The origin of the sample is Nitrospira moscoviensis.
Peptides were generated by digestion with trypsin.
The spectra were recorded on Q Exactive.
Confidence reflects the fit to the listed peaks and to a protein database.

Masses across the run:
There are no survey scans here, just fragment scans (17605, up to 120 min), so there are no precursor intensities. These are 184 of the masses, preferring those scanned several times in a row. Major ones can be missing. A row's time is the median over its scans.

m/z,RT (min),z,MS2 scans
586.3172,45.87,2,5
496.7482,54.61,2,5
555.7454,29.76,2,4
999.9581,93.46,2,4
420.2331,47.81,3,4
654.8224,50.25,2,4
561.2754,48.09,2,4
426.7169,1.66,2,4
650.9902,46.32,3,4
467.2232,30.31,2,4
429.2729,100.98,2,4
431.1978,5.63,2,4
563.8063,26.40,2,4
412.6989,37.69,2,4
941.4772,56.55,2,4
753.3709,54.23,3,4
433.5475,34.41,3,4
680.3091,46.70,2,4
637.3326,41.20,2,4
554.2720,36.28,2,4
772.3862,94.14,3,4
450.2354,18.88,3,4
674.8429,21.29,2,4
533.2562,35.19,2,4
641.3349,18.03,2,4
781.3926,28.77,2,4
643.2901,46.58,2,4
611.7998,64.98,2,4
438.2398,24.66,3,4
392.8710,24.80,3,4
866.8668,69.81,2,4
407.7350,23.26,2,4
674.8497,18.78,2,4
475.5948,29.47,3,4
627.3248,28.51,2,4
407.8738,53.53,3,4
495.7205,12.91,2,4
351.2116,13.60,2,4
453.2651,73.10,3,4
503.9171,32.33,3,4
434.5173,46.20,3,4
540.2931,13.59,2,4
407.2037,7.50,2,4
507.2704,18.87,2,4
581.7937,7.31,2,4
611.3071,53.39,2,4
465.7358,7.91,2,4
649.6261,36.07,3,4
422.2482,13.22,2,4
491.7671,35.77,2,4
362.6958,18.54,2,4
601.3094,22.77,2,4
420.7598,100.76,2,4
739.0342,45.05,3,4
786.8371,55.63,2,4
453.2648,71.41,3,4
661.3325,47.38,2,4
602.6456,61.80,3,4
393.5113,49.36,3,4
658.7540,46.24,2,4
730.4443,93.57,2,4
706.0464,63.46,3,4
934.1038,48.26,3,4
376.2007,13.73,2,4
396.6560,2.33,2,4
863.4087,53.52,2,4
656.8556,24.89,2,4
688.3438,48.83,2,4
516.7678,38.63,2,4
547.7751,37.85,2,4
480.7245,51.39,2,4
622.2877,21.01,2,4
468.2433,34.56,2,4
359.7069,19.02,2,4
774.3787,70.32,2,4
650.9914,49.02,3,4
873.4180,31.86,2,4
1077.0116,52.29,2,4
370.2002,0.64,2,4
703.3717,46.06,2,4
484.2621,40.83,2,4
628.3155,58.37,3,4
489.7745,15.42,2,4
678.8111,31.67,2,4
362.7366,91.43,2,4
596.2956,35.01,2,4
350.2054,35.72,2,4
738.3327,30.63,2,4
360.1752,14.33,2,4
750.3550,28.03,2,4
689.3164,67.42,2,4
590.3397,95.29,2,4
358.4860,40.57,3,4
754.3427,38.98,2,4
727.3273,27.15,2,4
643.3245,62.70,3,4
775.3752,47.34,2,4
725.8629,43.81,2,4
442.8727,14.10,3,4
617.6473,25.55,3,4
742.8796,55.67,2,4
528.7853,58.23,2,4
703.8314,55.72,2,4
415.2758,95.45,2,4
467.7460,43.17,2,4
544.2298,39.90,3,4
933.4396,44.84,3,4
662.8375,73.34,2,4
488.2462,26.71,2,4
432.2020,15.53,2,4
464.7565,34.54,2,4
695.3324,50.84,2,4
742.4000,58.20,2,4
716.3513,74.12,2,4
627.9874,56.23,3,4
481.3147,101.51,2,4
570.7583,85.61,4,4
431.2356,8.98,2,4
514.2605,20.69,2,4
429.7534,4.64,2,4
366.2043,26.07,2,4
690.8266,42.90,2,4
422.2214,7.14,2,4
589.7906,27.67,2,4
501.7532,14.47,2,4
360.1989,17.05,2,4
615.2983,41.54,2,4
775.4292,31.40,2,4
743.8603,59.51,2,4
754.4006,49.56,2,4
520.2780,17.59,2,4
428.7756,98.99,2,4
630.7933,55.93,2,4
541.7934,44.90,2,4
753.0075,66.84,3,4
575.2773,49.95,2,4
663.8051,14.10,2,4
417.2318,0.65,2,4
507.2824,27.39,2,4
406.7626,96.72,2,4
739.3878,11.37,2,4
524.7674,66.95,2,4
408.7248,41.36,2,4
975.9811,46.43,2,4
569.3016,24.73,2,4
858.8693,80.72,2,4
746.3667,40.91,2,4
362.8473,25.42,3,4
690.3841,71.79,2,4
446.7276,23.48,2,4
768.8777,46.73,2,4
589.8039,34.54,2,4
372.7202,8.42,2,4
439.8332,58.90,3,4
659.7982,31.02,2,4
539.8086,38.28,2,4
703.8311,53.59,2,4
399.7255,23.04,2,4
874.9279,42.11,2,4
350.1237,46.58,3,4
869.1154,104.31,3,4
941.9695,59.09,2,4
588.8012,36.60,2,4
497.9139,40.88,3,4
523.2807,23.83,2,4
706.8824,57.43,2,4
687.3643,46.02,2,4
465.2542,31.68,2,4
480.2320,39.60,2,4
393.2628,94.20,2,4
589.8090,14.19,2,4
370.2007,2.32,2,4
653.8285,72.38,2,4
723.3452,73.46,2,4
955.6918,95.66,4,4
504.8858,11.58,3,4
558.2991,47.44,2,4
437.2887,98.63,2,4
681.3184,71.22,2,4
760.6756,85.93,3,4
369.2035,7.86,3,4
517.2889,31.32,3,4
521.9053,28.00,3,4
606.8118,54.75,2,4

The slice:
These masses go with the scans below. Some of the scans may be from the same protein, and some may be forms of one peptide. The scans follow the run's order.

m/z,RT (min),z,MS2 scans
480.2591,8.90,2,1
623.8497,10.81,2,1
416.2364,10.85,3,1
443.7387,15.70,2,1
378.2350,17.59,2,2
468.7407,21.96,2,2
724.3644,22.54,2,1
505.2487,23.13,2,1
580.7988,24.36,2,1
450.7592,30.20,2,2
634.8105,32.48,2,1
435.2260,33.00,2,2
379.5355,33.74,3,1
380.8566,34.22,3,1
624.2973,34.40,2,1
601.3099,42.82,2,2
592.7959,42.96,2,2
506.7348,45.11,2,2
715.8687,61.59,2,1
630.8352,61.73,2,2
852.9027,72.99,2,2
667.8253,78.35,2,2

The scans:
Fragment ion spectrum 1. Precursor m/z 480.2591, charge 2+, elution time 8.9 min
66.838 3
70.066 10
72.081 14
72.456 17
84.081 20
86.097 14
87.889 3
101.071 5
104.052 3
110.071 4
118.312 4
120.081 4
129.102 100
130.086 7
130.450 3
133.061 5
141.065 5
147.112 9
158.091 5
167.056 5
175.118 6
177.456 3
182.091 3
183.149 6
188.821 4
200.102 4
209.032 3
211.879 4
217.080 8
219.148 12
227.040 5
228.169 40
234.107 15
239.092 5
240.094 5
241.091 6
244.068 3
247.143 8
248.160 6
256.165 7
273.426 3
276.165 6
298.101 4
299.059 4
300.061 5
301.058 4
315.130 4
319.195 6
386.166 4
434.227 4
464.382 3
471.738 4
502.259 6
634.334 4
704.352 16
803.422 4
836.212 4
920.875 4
Fragment annotation: -
Candidate: no peptide assigned

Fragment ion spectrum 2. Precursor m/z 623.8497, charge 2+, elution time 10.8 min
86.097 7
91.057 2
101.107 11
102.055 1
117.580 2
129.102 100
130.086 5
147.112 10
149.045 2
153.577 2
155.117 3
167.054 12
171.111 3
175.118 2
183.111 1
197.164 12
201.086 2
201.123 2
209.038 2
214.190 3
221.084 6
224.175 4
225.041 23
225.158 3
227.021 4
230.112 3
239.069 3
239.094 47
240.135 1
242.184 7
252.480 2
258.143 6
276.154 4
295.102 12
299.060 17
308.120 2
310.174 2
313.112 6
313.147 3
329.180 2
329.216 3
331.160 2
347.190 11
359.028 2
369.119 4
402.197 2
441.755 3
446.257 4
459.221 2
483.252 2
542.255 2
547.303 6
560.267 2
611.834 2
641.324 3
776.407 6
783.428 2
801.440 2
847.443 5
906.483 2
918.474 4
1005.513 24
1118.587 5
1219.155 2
Fragment annotation:
147.112 → y1 +K
276.154 → y2 +E
347.190 → y3 +A
446.257 → y4 +V
547.303 → y5 +T
776.407 → y7 +TQ
847.443 → y8 +A
918.474 → y9 +A
1005.513 → y10 +S
1118.587 → y11 +I
242.184 → b2 +KI
329.216 → b3 +S
801.440 → b8
129.102 → y1-18
130.086 → y1-17
258.143 → y2-18
329.180 → y3-18
224.175 → b2-18
225.158 → b2-17
783.428 → b8-18
441.755 → b9-18(2+)
101.107 → a1
214.190 → a2
230.112 → internal-SAA
313.147 → internal-TQT-18
331.160 → internal-TQT
402.197 → internal-ATQT
86.097 → immonium L/I
102.055 → immonium E
Candidate: KISAATQTVAEK 0.99

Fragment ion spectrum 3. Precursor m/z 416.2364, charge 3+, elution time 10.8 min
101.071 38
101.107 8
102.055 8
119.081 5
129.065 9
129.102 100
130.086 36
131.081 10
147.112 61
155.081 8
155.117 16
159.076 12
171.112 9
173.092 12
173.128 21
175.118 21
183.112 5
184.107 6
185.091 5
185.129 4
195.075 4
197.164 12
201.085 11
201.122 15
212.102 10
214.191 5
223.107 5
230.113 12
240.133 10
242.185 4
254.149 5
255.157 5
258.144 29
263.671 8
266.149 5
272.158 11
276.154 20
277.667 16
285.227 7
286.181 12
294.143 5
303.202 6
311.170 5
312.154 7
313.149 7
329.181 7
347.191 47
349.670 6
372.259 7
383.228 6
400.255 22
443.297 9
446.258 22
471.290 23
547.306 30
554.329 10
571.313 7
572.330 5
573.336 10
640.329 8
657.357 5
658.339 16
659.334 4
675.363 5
The same neutral mass as scan 2, in a different charge state and at about the same time. Shared peaks include scan 2's b2, y1, y2, y3, y4 and y5.
Fragment annotation:
147.112 → y1 +K
276.154 → y2 +E
347.191 → y3 +A
446.258 → y4 +V
547.306 → y5 +T
675.363 → y6 +Q
242.185 → b2 +KI
400.255 → b4 +SA
471.290 → b5 +A
129.102 → y1-18
130.086 → y1-17
258.144 → y2-18
329.181 → y3-18
657.357 → y6-18
658.339 → y6-17
383.228 → b4-17
554.329 → b6-18
277.667 → b6-18(2+)
101.107 → a1
214.191 → a2
372.259 → a4
443.297 → a5
131.081 → internal-SA-28
155.081 → internal-AT-18
159.076 → internal-SA
171.112 → internal-VA
173.092 → internal-AT
173.128 → internal-IS-28
183.112 → internal-IS-18
201.085 → internal-AE
201.122 → internal-IS
212.102 → internal-TQ-18
230.113 → internal-TQ
254.149 → internal-ISA-18
272.158 → internal-ISA
101.071 → immonium Q
102.055 → immonium E
Candidate: KISAATQTVAEK 0.99

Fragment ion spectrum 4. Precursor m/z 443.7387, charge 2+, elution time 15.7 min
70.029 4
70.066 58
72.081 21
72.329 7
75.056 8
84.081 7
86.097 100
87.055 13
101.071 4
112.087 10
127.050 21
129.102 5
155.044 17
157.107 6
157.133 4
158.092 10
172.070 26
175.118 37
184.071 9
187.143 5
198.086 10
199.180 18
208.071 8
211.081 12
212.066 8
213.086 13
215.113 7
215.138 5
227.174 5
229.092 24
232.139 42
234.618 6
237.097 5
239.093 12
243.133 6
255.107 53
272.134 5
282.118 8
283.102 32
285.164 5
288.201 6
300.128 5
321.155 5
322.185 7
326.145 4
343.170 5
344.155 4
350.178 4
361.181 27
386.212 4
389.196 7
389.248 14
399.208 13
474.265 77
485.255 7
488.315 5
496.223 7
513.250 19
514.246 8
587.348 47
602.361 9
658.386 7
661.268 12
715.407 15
Fragment annotation:
175.118 → y1 +R
232.139 → y2 +G
361.181 → y3 +E
474.265 → y4 +I
587.348 → y5 +I
658.386 → y6 +A
715.407 → y7 +G
172.070 → b2 +GN
229.092 → b3 +G
300.128 → b4 +A
157.107 → y1-18
158.092 → y1-17
215.113 → y2-17
343.170 → y3-18
344.155 → y3-17
155.044 → b2-17
211.081 → b3-18
212.066 → b3-17
282.118 → b4-18
283.102 → b4-17
272.134 → a4
199.180 → internal-II-28
215.138 → internal-IE-28
227.174 → internal-II
243.133 → internal-IE
86.097 → immonium L/I
87.055 → immonium N
112.087 → immonium R-17
Candidate: GNGAIIEGR 0.99
Apparently also in the isolation window: RQNNPDNVTLR (3+), giving b2 285.164, y2 288.201, y3 389.248, b3 399.208, y4 488.315, b4 513.250, y5 602.361

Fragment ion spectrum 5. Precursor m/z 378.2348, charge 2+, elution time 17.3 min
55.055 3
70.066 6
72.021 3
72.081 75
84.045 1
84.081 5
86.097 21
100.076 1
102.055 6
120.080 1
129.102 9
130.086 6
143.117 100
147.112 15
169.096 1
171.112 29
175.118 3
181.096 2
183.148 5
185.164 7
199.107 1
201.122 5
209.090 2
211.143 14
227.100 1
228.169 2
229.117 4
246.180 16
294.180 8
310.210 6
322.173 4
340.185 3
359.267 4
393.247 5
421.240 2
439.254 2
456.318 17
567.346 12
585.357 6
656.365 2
Fragment annotation:
147.112 → y1 +K
246.180 → y2 +V
359.267 → y3 +L
456.318 → y4 +P
585.357 → y5 +E
171.112 → b2 +AV
129.102 → y1-18
130.086 → y1-17
228.169 → y2-18
567.346 → y5-18
143.117 → a2
183.148 → internal-PL-28
199.107 → internal-EP-28
201.122 → internal-VE-28
209.090 → internal-EP-18
211.143 → internal-PL
227.100 → internal-EP
229.117 → internal-VE
310.210 → internal-PLV
322.173 → internal-EPL-18
340.185 → internal-EPL
439.254 → internal-VEPL
70.066 → immonium P
72.081 → immonium V
84.045 → immonium E-18
84.081 → immonium K-17
86.097 → immonium L/I
102.055 → immonium E
Candidate: AVEPLVK 0.99

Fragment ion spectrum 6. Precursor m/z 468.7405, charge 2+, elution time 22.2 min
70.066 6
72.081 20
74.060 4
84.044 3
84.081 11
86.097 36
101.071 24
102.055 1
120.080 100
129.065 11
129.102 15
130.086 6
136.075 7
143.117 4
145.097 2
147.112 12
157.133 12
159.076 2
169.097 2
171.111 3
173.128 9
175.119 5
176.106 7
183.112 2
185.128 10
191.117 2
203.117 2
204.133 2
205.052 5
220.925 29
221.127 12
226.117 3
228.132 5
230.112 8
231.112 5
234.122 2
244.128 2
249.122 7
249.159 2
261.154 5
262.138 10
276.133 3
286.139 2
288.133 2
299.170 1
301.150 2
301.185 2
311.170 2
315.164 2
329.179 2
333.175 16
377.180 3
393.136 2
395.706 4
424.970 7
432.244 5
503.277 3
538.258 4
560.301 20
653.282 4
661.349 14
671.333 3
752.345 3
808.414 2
Fragment annotation:
147.112 → y1 +K
262.138 → y2 +D
333.175 → y3 +A
432.244 → y4 +V
503.277 → y5 +A
560.301 → y6 +G
661.349 → y7 +T
808.414 → y8 +F
129.065 → b2 +GA
276.133 → b3 +F
377.180 → b4 +T
129.102 → y1-18
130.086 → y1-17
244.128 → y2-18
315.164 → y3-18
395.706 → y8-18(2+)
101.071 → a2
143.117 → internal-AV-28
159.076 → internal-TG
171.111 → internal-AV
221.127 → internal-FT-28
228.132 → internal-GAV
230.112 → internal-TGA
231.112 → internal-FT-18
249.122 → internal-FT
286.139 → internal-VAD
299.170 → internal-GAVA
329.179 → internal-TGAV
72.081 → immonium V
74.060 → immonium T
84.081 → immonium K-17
120.080 → immonium F
Candidate: GAFTGAVADK 0.99

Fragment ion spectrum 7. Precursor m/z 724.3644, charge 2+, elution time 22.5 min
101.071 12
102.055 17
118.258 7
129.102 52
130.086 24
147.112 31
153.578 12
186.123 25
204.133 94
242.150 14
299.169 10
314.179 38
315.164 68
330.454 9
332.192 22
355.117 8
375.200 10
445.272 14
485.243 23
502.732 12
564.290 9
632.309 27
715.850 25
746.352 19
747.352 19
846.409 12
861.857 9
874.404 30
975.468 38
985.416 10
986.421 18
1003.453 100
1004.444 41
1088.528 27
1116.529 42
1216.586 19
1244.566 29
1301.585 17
Fragment annotation:
147.112 → y1 +K
204.133 → y2 +G
332.192 → y3 +Q
445.272 → y4 +L
485.243 → b4
632.309 → b5 +F
746.352 → b6 +N
874.404 → b7 +Q
1003.453 → b8 +E
1116.529 → b9 +L
129.102 → y1-18
130.086 → y1-17
186.123 → y2-18
314.179 → y3-18
315.164 → y3-17
986.421 → b8-17
715.850 → prec-17(2+)
242.150 → internal-LQ
299.169 → internal-LQG
101.071 → immonium Q
102.055 → immonium E
Candidate: RAQEFNQELQGK 0.99

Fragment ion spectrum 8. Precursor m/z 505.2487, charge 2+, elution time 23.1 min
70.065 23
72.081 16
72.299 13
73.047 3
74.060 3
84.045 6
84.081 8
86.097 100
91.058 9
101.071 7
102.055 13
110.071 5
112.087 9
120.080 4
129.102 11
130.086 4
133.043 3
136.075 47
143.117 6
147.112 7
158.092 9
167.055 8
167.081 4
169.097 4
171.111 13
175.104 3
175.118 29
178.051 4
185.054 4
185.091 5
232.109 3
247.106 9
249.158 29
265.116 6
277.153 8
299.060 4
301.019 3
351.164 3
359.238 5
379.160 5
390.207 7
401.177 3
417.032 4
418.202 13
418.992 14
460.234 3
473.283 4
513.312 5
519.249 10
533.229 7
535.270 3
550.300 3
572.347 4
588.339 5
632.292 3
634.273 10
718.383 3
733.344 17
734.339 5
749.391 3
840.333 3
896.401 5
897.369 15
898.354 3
Fragment annotation:
175.118 → y1 +R
390.207 → y3 +TN
519.249 → y4 +E
634.273 → y5 +D
733.344 → y6 +V
896.401 → y7 +Y
277.153 → b2 +LY
158.092 → y1-17
249.158 → a2
72.081 → immonium V
74.060 → immonium T
84.045 → immonium E-18
86.097 → immonium L/I
102.055 → immonium E
112.087 → immonium R-17
136.075 → immonium Y
Candidate: LYVDETNR 0.99

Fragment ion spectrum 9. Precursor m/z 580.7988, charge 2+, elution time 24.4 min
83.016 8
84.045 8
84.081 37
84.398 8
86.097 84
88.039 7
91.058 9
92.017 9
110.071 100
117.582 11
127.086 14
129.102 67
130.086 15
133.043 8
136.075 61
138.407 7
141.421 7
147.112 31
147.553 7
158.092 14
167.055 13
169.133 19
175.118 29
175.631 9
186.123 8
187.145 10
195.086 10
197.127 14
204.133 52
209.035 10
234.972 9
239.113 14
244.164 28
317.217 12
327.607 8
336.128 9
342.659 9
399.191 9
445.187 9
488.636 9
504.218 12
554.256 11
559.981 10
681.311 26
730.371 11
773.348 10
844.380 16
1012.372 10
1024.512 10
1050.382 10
Fragment annotation:
147.112 → y1 +K
204.133 → y2 +G
317.217 → y3 +I
239.113 → b2 +HT
681.311 → b6
844.380 → b7 +Y
129.102 → y1-18
130.086 → y1-17
186.123 → y2-18
336.128 → b3-18
84.045 → immonium E-18
84.081 → immonium K-17
86.097 → immonium L/I
88.039 → immonium D
110.071 → immonium H
136.075 → immonium Y
Candidate: HTDEVVYIGK 0.99

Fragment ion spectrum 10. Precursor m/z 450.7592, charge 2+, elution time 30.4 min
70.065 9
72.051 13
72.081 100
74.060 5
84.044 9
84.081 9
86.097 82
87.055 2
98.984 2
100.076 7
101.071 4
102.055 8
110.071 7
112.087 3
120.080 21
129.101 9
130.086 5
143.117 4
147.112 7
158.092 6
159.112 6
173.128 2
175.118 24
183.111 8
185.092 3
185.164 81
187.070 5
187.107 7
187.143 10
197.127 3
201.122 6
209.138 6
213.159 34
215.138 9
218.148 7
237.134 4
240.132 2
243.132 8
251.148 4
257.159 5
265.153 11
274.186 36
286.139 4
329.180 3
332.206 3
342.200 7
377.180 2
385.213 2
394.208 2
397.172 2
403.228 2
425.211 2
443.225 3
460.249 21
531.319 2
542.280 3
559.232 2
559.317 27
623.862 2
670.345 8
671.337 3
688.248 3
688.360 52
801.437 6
Fragment annotation:
175.118 → y1 +R
274.186 → y2 +V
403.228 → y3 +E
460.249 → y4 +G
559.317 → y5 +V
688.360 → y6 +E
801.437 → y7 +L
213.159 → b2 +VL
342.200 → b3 +E
158.092 → y1-17
257.159 → y2-17
385.213 → y3-18
443.225 → y4-17
670.345 → y6-18
671.337 → y6-17
185.164 → a2
187.070 → internal-GE
215.138 → internal-LE-28
243.132 → internal-LE
286.139 → internal-EVG
72.081 → immonium V
84.044 → immonium E-18
86.097 → immonium L/I
102.055 → immonium E
112.087 → immonium R-17
Candidate: VLEVGEVR 0.99

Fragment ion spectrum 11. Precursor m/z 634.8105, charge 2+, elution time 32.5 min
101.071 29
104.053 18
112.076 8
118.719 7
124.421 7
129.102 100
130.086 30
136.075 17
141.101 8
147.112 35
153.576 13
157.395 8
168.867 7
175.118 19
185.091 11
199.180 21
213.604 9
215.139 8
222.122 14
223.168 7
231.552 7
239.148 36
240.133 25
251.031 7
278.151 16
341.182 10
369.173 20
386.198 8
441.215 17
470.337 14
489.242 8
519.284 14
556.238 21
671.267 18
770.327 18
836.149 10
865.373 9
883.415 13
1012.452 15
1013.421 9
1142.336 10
Fragment annotation:
147.112 → y1 +K
278.151 → y2 +M
441.215 → y3 +Y
556.238 → y4 +D
671.267 → y5 +D
770.327 → y6 +V
883.415 → y7 +L
1012.452 → y8 +E
386.198 → b3 +QKE
129.102 → y1-18
130.086 → y1-17
239.148 → b2-18
240.133 → b2-17
369.173 → b3-17
101.071 → a1
104.053 → immonium M
136.075 → immonium Y
Candidate: QKELVDDYMK 0.99

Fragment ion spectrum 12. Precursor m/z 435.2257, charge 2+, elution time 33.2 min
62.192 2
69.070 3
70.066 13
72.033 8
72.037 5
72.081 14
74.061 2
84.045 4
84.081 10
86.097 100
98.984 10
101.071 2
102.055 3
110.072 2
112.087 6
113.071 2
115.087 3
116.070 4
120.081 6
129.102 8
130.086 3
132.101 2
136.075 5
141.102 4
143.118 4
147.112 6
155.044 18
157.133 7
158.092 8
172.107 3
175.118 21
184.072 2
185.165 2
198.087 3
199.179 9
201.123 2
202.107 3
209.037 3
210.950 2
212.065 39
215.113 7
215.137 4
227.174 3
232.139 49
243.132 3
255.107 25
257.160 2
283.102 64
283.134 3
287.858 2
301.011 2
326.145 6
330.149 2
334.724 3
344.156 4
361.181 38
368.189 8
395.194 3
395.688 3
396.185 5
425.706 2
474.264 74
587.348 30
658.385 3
Relative to scan 4, this peptide measures about 17.03 Da lighter. Recurring here: that scan's y1, y2, y3, y4, y5 and y6. Shifted by that mass: scan 4's b2 to 155.044, b3 to 212.065, b4 to 283.102.
Fragment annotation:
175.118 → y1 +R
232.139 → y2 +G
361.181 → y3 +E
474.264 → y4 +I
587.348 → y5 +I
658.385 → y6 +A
155.044 → b2 +GN[Ammonia-loss]
212.065 → b3 +G
283.102 → b4 +A
396.185 → b5 +I
158.092 → y1-17
215.113 → y2-17
344.156 → y3-17
184.072 → a3
255.107 → a4
368.189 → a5
199.179 → internal-II-28
215.137 → internal-IE-28
227.174 → internal-II
243.132 → internal-IE
84.045 → immonium E-18
86.097 → immonium L/I
102.055 → immonium E
112.087 → immonium R-17
Candidate: GN[Ammonia-loss]GAIIEGR 0.75

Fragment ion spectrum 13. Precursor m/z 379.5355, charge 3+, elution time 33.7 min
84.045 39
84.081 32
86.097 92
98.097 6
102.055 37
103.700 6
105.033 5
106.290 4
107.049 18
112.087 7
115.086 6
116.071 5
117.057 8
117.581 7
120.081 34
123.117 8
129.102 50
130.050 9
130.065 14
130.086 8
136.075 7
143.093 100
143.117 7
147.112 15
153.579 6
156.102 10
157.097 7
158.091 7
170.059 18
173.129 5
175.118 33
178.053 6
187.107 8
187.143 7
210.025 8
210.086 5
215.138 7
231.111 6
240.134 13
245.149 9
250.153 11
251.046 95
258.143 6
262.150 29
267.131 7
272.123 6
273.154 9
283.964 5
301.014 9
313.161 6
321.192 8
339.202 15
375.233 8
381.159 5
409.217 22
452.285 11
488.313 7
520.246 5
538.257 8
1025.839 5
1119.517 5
Fragment annotation:
175.118 → y1 +R
262.150 → y2 +S
409.217 → y3 +F
538.257 → y4 +E
258.143 → b2 +EK
158.091 → y1-17
520.246 → y4-18
240.134 → b2-18
339.202 → b3-18
452.285 → b4-18
102.055 → a1
84.045 → immonium E-18
84.081 → immonium K-17
86.097 → immonium L/I
112.087 → immonium R-17
120.081 → immonium F
Candidate: EKVLEEFSR 0.90

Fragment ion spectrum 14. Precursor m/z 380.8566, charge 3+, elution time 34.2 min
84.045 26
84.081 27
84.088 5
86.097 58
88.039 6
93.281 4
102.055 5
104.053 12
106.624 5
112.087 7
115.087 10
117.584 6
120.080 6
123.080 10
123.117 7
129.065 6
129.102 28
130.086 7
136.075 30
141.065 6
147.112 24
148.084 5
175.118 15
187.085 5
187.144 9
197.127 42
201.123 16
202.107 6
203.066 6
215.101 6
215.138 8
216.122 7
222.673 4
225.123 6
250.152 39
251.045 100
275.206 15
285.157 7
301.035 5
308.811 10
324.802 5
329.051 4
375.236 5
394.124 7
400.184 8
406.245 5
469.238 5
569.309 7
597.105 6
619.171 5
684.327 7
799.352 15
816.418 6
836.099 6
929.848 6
Fragment annotation:
147.112 → y1 +K
275.206 → y2 +K
406.245 → y3 +M
569.309 → y4 +Y
285.157 → y4(2+)
684.327 → y5 +D
799.352 → y6 +D
400.184 → y6(2+)
129.102 → y1-18
130.086 → y1-17
225.123 → b2-18
102.055 → a1
215.138 → a2
394.124 → internal-DDY
84.045 → immonium E-18
84.081 → immonium K-17
86.097 → immonium L/I
88.039 → immonium D
104.053 → immonium M
136.075 → immonium Y
Candidate: ELVDDYMKK 0.99

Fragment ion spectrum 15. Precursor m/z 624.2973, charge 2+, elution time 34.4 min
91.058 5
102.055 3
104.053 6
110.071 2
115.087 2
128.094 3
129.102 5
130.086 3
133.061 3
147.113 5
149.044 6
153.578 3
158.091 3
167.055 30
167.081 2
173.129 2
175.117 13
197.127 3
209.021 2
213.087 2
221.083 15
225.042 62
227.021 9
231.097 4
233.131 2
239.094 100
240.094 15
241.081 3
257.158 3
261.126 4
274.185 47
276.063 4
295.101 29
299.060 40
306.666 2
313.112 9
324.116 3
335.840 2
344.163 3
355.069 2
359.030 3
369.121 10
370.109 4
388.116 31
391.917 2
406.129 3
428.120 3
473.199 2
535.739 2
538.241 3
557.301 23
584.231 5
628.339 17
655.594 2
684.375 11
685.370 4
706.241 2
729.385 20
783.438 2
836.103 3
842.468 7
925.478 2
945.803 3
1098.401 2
Fragment annotation:
175.117 → y1 +R
274.185 → y2 +V
557.301 → y5 +PAD
628.339 → y6 +A
729.385 → y7 +T
842.468 → y8 +L
406.129 → b3 +EEM[Oxidation]
158.091 → y1-17
257.158 → y2-17
241.081 → b2-18
388.116 → b3-18
102.055 → a1
231.097 → a2
104.053 → immonium M
Candidate: EEM[Oxidation]LTAPADVR 0.99

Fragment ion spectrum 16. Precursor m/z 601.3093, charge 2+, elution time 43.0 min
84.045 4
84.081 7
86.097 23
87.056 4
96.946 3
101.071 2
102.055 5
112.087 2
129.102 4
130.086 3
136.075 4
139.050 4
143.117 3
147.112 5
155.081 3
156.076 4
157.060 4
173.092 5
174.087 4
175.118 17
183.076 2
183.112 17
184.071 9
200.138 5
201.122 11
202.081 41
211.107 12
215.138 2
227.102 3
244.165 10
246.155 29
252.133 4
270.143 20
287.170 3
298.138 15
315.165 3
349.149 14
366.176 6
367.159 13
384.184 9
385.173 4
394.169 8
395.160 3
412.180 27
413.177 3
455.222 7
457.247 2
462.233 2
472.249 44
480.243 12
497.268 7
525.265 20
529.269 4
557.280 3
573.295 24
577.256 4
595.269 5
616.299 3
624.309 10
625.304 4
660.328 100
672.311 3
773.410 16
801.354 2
Fragment annotation:
175.118 → y1 +R
246.155 → y2 +A
472.249 → y4 +PE
573.295 → y5 +T
660.328 → y6 +S
773.410 → y7 +I
315.165 → b3 +QVS
455.222 → y4-17
211.107 → b2-17
298.138 → b3-17
412.180 → b4-17
525.265 → b5-17
101.071 → a1
200.138 → a2
287.170 → a3
174.087 → internal-SN-28
183.112 → internal-IS-18
184.071 → internal-SN-18
201.122 → internal-IS
202.081 → internal-SN
227.102 → internal-PE
84.045 → immonium E-18
86.097 → immonium L/I
87.056 → immonium N
102.055 → immonium E
112.087 → immonium R-17
Candidate: QVSNISTPEAR 0.99

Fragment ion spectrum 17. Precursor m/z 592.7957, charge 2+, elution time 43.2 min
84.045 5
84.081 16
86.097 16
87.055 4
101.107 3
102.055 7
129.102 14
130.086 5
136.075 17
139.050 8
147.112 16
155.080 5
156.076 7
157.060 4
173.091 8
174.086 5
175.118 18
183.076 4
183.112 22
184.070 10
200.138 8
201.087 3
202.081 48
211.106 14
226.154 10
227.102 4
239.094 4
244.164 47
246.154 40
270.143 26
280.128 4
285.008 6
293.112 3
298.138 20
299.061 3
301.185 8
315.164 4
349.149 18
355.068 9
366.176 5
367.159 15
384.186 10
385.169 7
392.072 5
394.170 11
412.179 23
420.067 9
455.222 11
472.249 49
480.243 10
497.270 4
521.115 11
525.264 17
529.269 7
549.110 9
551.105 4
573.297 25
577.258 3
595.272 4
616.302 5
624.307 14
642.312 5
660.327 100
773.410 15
Relative to scan 16, this peptide measures about 17.03 Da lighter. Recurring here: scan 16's y1, y2, y4, y5, y6 and y7. Shifted by that mass: scan 16's b3 to 298.138.
Fragment annotation:
175.118 → y1 +R
246.154 → y2 +A
472.249 → y4 +PE
573.297 → y5 +T
660.327 → y6 +S
773.410 → y7 +I
211.106 → b2 +[Gln->pyro-Glu]-QV
298.138 → b3 +S
412.179 → b4 +N
525.264 → b5 +I
455.222 → y4-17
642.312 → y6-18
280.128 → b3-18
394.170 → b4-18
595.272 → b6-17
84.045 → a1
183.112 → a2
270.143 → a3
384.186 → a4
497.270 → a5
173.091 → internal-EA-28
174.086 → internal-SN-28
183.076 → internal-EA-18
184.070 → internal-SN-18
201.087 → internal-EA
202.081 → internal-SN
227.102 → internal-PE
315.164 → internal-SNI
86.097 → immonium L/I
87.055 → immonium N
102.055 → immonium E
Candidate: [Gln->pyro-Glu]-QVSNISTPEAR 0.99

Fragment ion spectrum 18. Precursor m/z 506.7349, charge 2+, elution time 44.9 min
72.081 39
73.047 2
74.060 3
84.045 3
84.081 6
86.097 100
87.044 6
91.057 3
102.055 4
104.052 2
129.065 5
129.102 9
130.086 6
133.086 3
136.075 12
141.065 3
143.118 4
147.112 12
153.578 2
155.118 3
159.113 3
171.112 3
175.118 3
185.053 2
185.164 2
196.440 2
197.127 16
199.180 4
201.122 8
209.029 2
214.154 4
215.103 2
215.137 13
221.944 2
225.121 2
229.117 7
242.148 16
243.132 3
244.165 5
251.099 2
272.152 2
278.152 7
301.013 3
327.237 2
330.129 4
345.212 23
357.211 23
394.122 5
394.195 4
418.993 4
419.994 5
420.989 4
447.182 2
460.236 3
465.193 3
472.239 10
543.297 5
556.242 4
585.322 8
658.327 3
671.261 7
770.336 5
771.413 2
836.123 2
Relative to scan 14, the neutral mass is about 128.09 Da lighter. The peaks in common include scan 14's y1. Shifted by that mass: that scan's y3 to 278.152 (y2 here), y5 to 556.242 (y4 here), y6 to 671.261 (y5 here).
Fragment annotation:
147.112 → y1 +K
278.152 → y2 +M
556.242 → y4 +DY
671.261 → y5 +D
770.336 → y6 +V
243.132 → b2 +EL
129.102 → y1-18
130.086 → y1-17
225.121 → b2-18
102.055 → a1
215.137 → a2
215.103 → internal-VD
330.129 → internal-VDD
394.122 → internal-DDY
72.081 → immonium V
84.045 → immonium E-18
84.081 → immonium K-17
86.097 → immonium L/I
104.052 → immonium M
136.075 → immonium Y
Candidate: ELVDDYMK 0.99

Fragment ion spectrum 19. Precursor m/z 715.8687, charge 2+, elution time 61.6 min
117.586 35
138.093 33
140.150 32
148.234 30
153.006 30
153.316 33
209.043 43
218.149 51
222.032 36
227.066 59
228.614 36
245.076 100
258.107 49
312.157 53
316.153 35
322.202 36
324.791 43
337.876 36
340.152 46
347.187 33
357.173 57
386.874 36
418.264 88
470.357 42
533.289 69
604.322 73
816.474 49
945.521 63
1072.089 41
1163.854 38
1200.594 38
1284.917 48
Fragment annotation:
218.149 → y2 +AK
418.264 → y4 +SL
533.289 → y5 +N[Deamidated]
604.322 → y6 +A
816.474 → y8 +VI
945.521 → y9 +E
245.076 → b2 +ED
227.066 → b2-18
340.152 → b3-18
258.107 → internal-QE
357.173 → internal-DIQ
Candidate: EDIQEVIAN[Deamidated]SLAK 0.99

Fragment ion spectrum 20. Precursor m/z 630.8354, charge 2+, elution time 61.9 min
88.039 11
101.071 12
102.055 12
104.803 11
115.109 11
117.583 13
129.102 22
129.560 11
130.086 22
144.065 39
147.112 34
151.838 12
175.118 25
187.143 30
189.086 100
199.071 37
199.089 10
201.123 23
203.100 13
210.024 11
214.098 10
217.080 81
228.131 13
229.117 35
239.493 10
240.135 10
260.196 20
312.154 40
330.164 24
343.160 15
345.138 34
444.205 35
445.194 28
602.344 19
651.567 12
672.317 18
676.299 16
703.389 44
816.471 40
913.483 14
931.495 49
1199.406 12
Fragment annotation:
147.112 → y1 +K
260.196 → y2 +I
602.344 → y5 +DQV
703.389 → y6 +T
816.471 → y7 +L
931.495 → y8 +D
217.080 → b2 +DT
330.164 → b3 +I
445.194 → b4 +D
129.102 → y1-18
130.086 → y1-17
913.483 → y8-18
199.071 → b2-18
312.154 → b3-18
88.039 → a1
189.086 → a2
201.123 → internal-ID-28
228.131 → internal-QV
229.117 → internal-ID
343.160 → internal-DQV
345.138 → internal-TDQ
444.205 → internal-TDQV
101.071 → immonium Q
Candidate: DTIDLTDQVIK 0.99

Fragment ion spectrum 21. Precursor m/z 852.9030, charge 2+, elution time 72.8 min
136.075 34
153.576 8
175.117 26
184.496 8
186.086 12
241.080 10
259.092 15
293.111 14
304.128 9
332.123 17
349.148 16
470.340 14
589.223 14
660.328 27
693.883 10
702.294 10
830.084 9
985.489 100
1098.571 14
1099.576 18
Fragment annotation:
175.117 → y1 +R
660.328 → y5
985.489 → y8 +PLD
1098.571 → y9 +L
186.086 → b2 +QG
349.148 → b3 +Y
332.123 → b3-17
589.223 → b5-18
241.080 → internal-EE-18
259.092 → internal-EE
293.111 → internal-YE
136.075 → immonium Y
1099.576 → y9+i
Candidate: QGYEELPLDELQDR 0.90

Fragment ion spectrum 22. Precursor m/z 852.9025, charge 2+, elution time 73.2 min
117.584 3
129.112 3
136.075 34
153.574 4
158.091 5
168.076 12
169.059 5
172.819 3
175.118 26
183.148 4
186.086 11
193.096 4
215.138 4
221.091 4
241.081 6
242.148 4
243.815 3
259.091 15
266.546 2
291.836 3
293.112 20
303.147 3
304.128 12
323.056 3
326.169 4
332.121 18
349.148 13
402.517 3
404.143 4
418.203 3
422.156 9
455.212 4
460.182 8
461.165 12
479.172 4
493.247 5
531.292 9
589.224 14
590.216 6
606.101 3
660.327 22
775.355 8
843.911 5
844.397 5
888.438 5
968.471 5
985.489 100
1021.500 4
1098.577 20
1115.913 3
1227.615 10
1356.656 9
The same precursor as scan 21 and at about the same time. The peaks in common include that scan's b2, b3, y1, y5, y8 and y9.
Fragment annotation:
175.118 → y1 +R
418.203 → y3 +QD
660.327 → y5 +EL
775.355 → y6 +D
888.438 → y7 +L
985.489 → y8 +P
493.247 → y8(2+)
1098.577 → y9 +L
1227.615 → y10 +E
1356.656 → y11 +E
186.086 → b2 +QG
349.148 → b3 +Y
968.471 → y8-17
168.076 → b2-18
169.059 → b2-17
332.121 → b3-17
460.182 → b4-18
461.165 → b4-17
589.224 → b5-18
158.091 → a2
844.397 → prec-17(2+)
193.096 → internal-GY-28
221.091 → internal-GY
241.081 → internal-EE-18
242.148 → internal-LQ
259.091 → internal-EE
293.112 → internal-YE
326.169 → internal-PLD
404.143 → internal-YEE-18
422.156 → internal-YEE
455.212 → internal-PLDE
479.172 → internal-GYEE
129.112 → immonium R
136.075 → immonium Y
Candidate: QGYEELPLDELQDR 0.99

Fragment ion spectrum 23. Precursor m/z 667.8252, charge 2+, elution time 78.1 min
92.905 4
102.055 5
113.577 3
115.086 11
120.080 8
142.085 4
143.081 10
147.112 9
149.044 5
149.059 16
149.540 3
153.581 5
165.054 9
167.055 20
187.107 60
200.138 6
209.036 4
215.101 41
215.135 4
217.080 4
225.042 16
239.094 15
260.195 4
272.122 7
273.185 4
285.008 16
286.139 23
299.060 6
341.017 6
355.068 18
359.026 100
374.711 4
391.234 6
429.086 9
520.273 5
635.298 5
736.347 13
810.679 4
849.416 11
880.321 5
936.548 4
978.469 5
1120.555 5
Fragment annotation:
147.112 → y1 +K
260.195 → y2 +I
391.234 → y3 +M
520.273 → y4 +E
635.298 → y5 +D
736.347 → y6 +T
849.416 → y7 +L
978.469 → y8 +E
1120.555 → y10 +AA
215.101 → b2 +DV
286.139 → b3 +A
187.107 → a2
272.122 → internal-AAE
102.055 → immonium E
Candidate: DVAAELTDEMIK 0.99

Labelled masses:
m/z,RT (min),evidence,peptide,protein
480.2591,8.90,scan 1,not assigned,-
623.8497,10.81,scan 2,KISAATQTVAEK,Putative Periplasmic chaperone Skp (A0A0K2GB62)
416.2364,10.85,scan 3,KISAATQTVAEK,Putative Periplasmic chaperone Skp (A0A0K2GB62)
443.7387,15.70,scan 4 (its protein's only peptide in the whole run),GNGAIIEGR,ssb (rests on one peptide)
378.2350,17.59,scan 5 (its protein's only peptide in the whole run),AVEPLVK,HEAT repeat domain-containing protein (A0A0K2GIV2) (rests on one peptide)
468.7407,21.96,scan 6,GAFTGAVADK,Sigma54 dependent transcriptional regulator (A0A0K2GIZ2)
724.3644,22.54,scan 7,RAQEFNQELQGK,Putative Periplasmic chaperone Skp (A0A0K2GB62)
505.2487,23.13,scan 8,LYVDETNR,"N-acetyltransferase, GNAT family (A0A0K2G6T5)"
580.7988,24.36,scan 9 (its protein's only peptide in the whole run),HTDEVVYIGK,Lipoprotein (A0A0K2GAQ7) (rests on one peptide)
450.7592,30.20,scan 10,VLEVGEVR,Sigma54 dependent transcriptional regulator (A0A0K2GIZ2)
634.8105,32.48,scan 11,QKELVDDYMK,Putative Periplasmic chaperone Skp (A0A0K2GB62)
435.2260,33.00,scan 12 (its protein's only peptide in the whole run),GN[Ammonia-loss]GAIIEGR (uncertain),"ssb, if the peptide is right (rests on one peptide)"
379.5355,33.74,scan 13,EKVLEEFSR,Sigma54 dependent transcriptional regulator (A0A0K2GIZ2)
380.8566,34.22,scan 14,ELVDDYMKK,Putative Periplasmic chaperone Skp (A0A0K2GB62)
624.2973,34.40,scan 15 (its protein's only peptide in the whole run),EEM[Oxidation]LTAPADVR,DUF6754 domain-containing protein (A0A0K2GFG0) (rests on one peptide)
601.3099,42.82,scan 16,QVSNISTPEAR,frr
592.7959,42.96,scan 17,[Gln->pyro-Glu]-QVSNISTPEAR,frr
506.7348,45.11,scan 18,ELVDDYMK,Putative Periplasmic chaperone Skp (A0A0K2GB62)
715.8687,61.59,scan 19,EDIQEVIAN[Deamidated]SLAK,Lipoprotein (A0A0K2GCM1)
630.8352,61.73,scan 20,DTIDLTDQVIK,Putative Periplasmic chaperone Skp (A0A0K2GB62)
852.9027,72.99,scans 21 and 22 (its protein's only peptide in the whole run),QGYEELPLDELQDR,Uncharacterized protein (A0A0K2GF39) (rests on one peptide)
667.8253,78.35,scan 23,DVAAELTDEMIK,Lipoprotein (A0A0K2GCM1)

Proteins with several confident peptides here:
- Scans 2, 3, 7, 11, 14, 18 and 20: 6 peptides of Putative Periplasmic chaperone Skp (NITMOv2_1689, A0A0K2GB62). These scans cover residues 109-142 and 165-175 of its 182 residues.
- Scans 6, 10 and 13: 3 peptides of Sigma54 dependent transcriptional regulator (NITMOv2_4539, A0A0K2GIZ2). These scans cover residues 229-238, 269-276 and 422-430 of its 472 residues.
- Scans 19 and 23: 2 peptides of Lipoprotein (NITMOv2_2289, A0A0K2GCM1). These scans cover residues 58-70 and 183-194 of its 205 residues.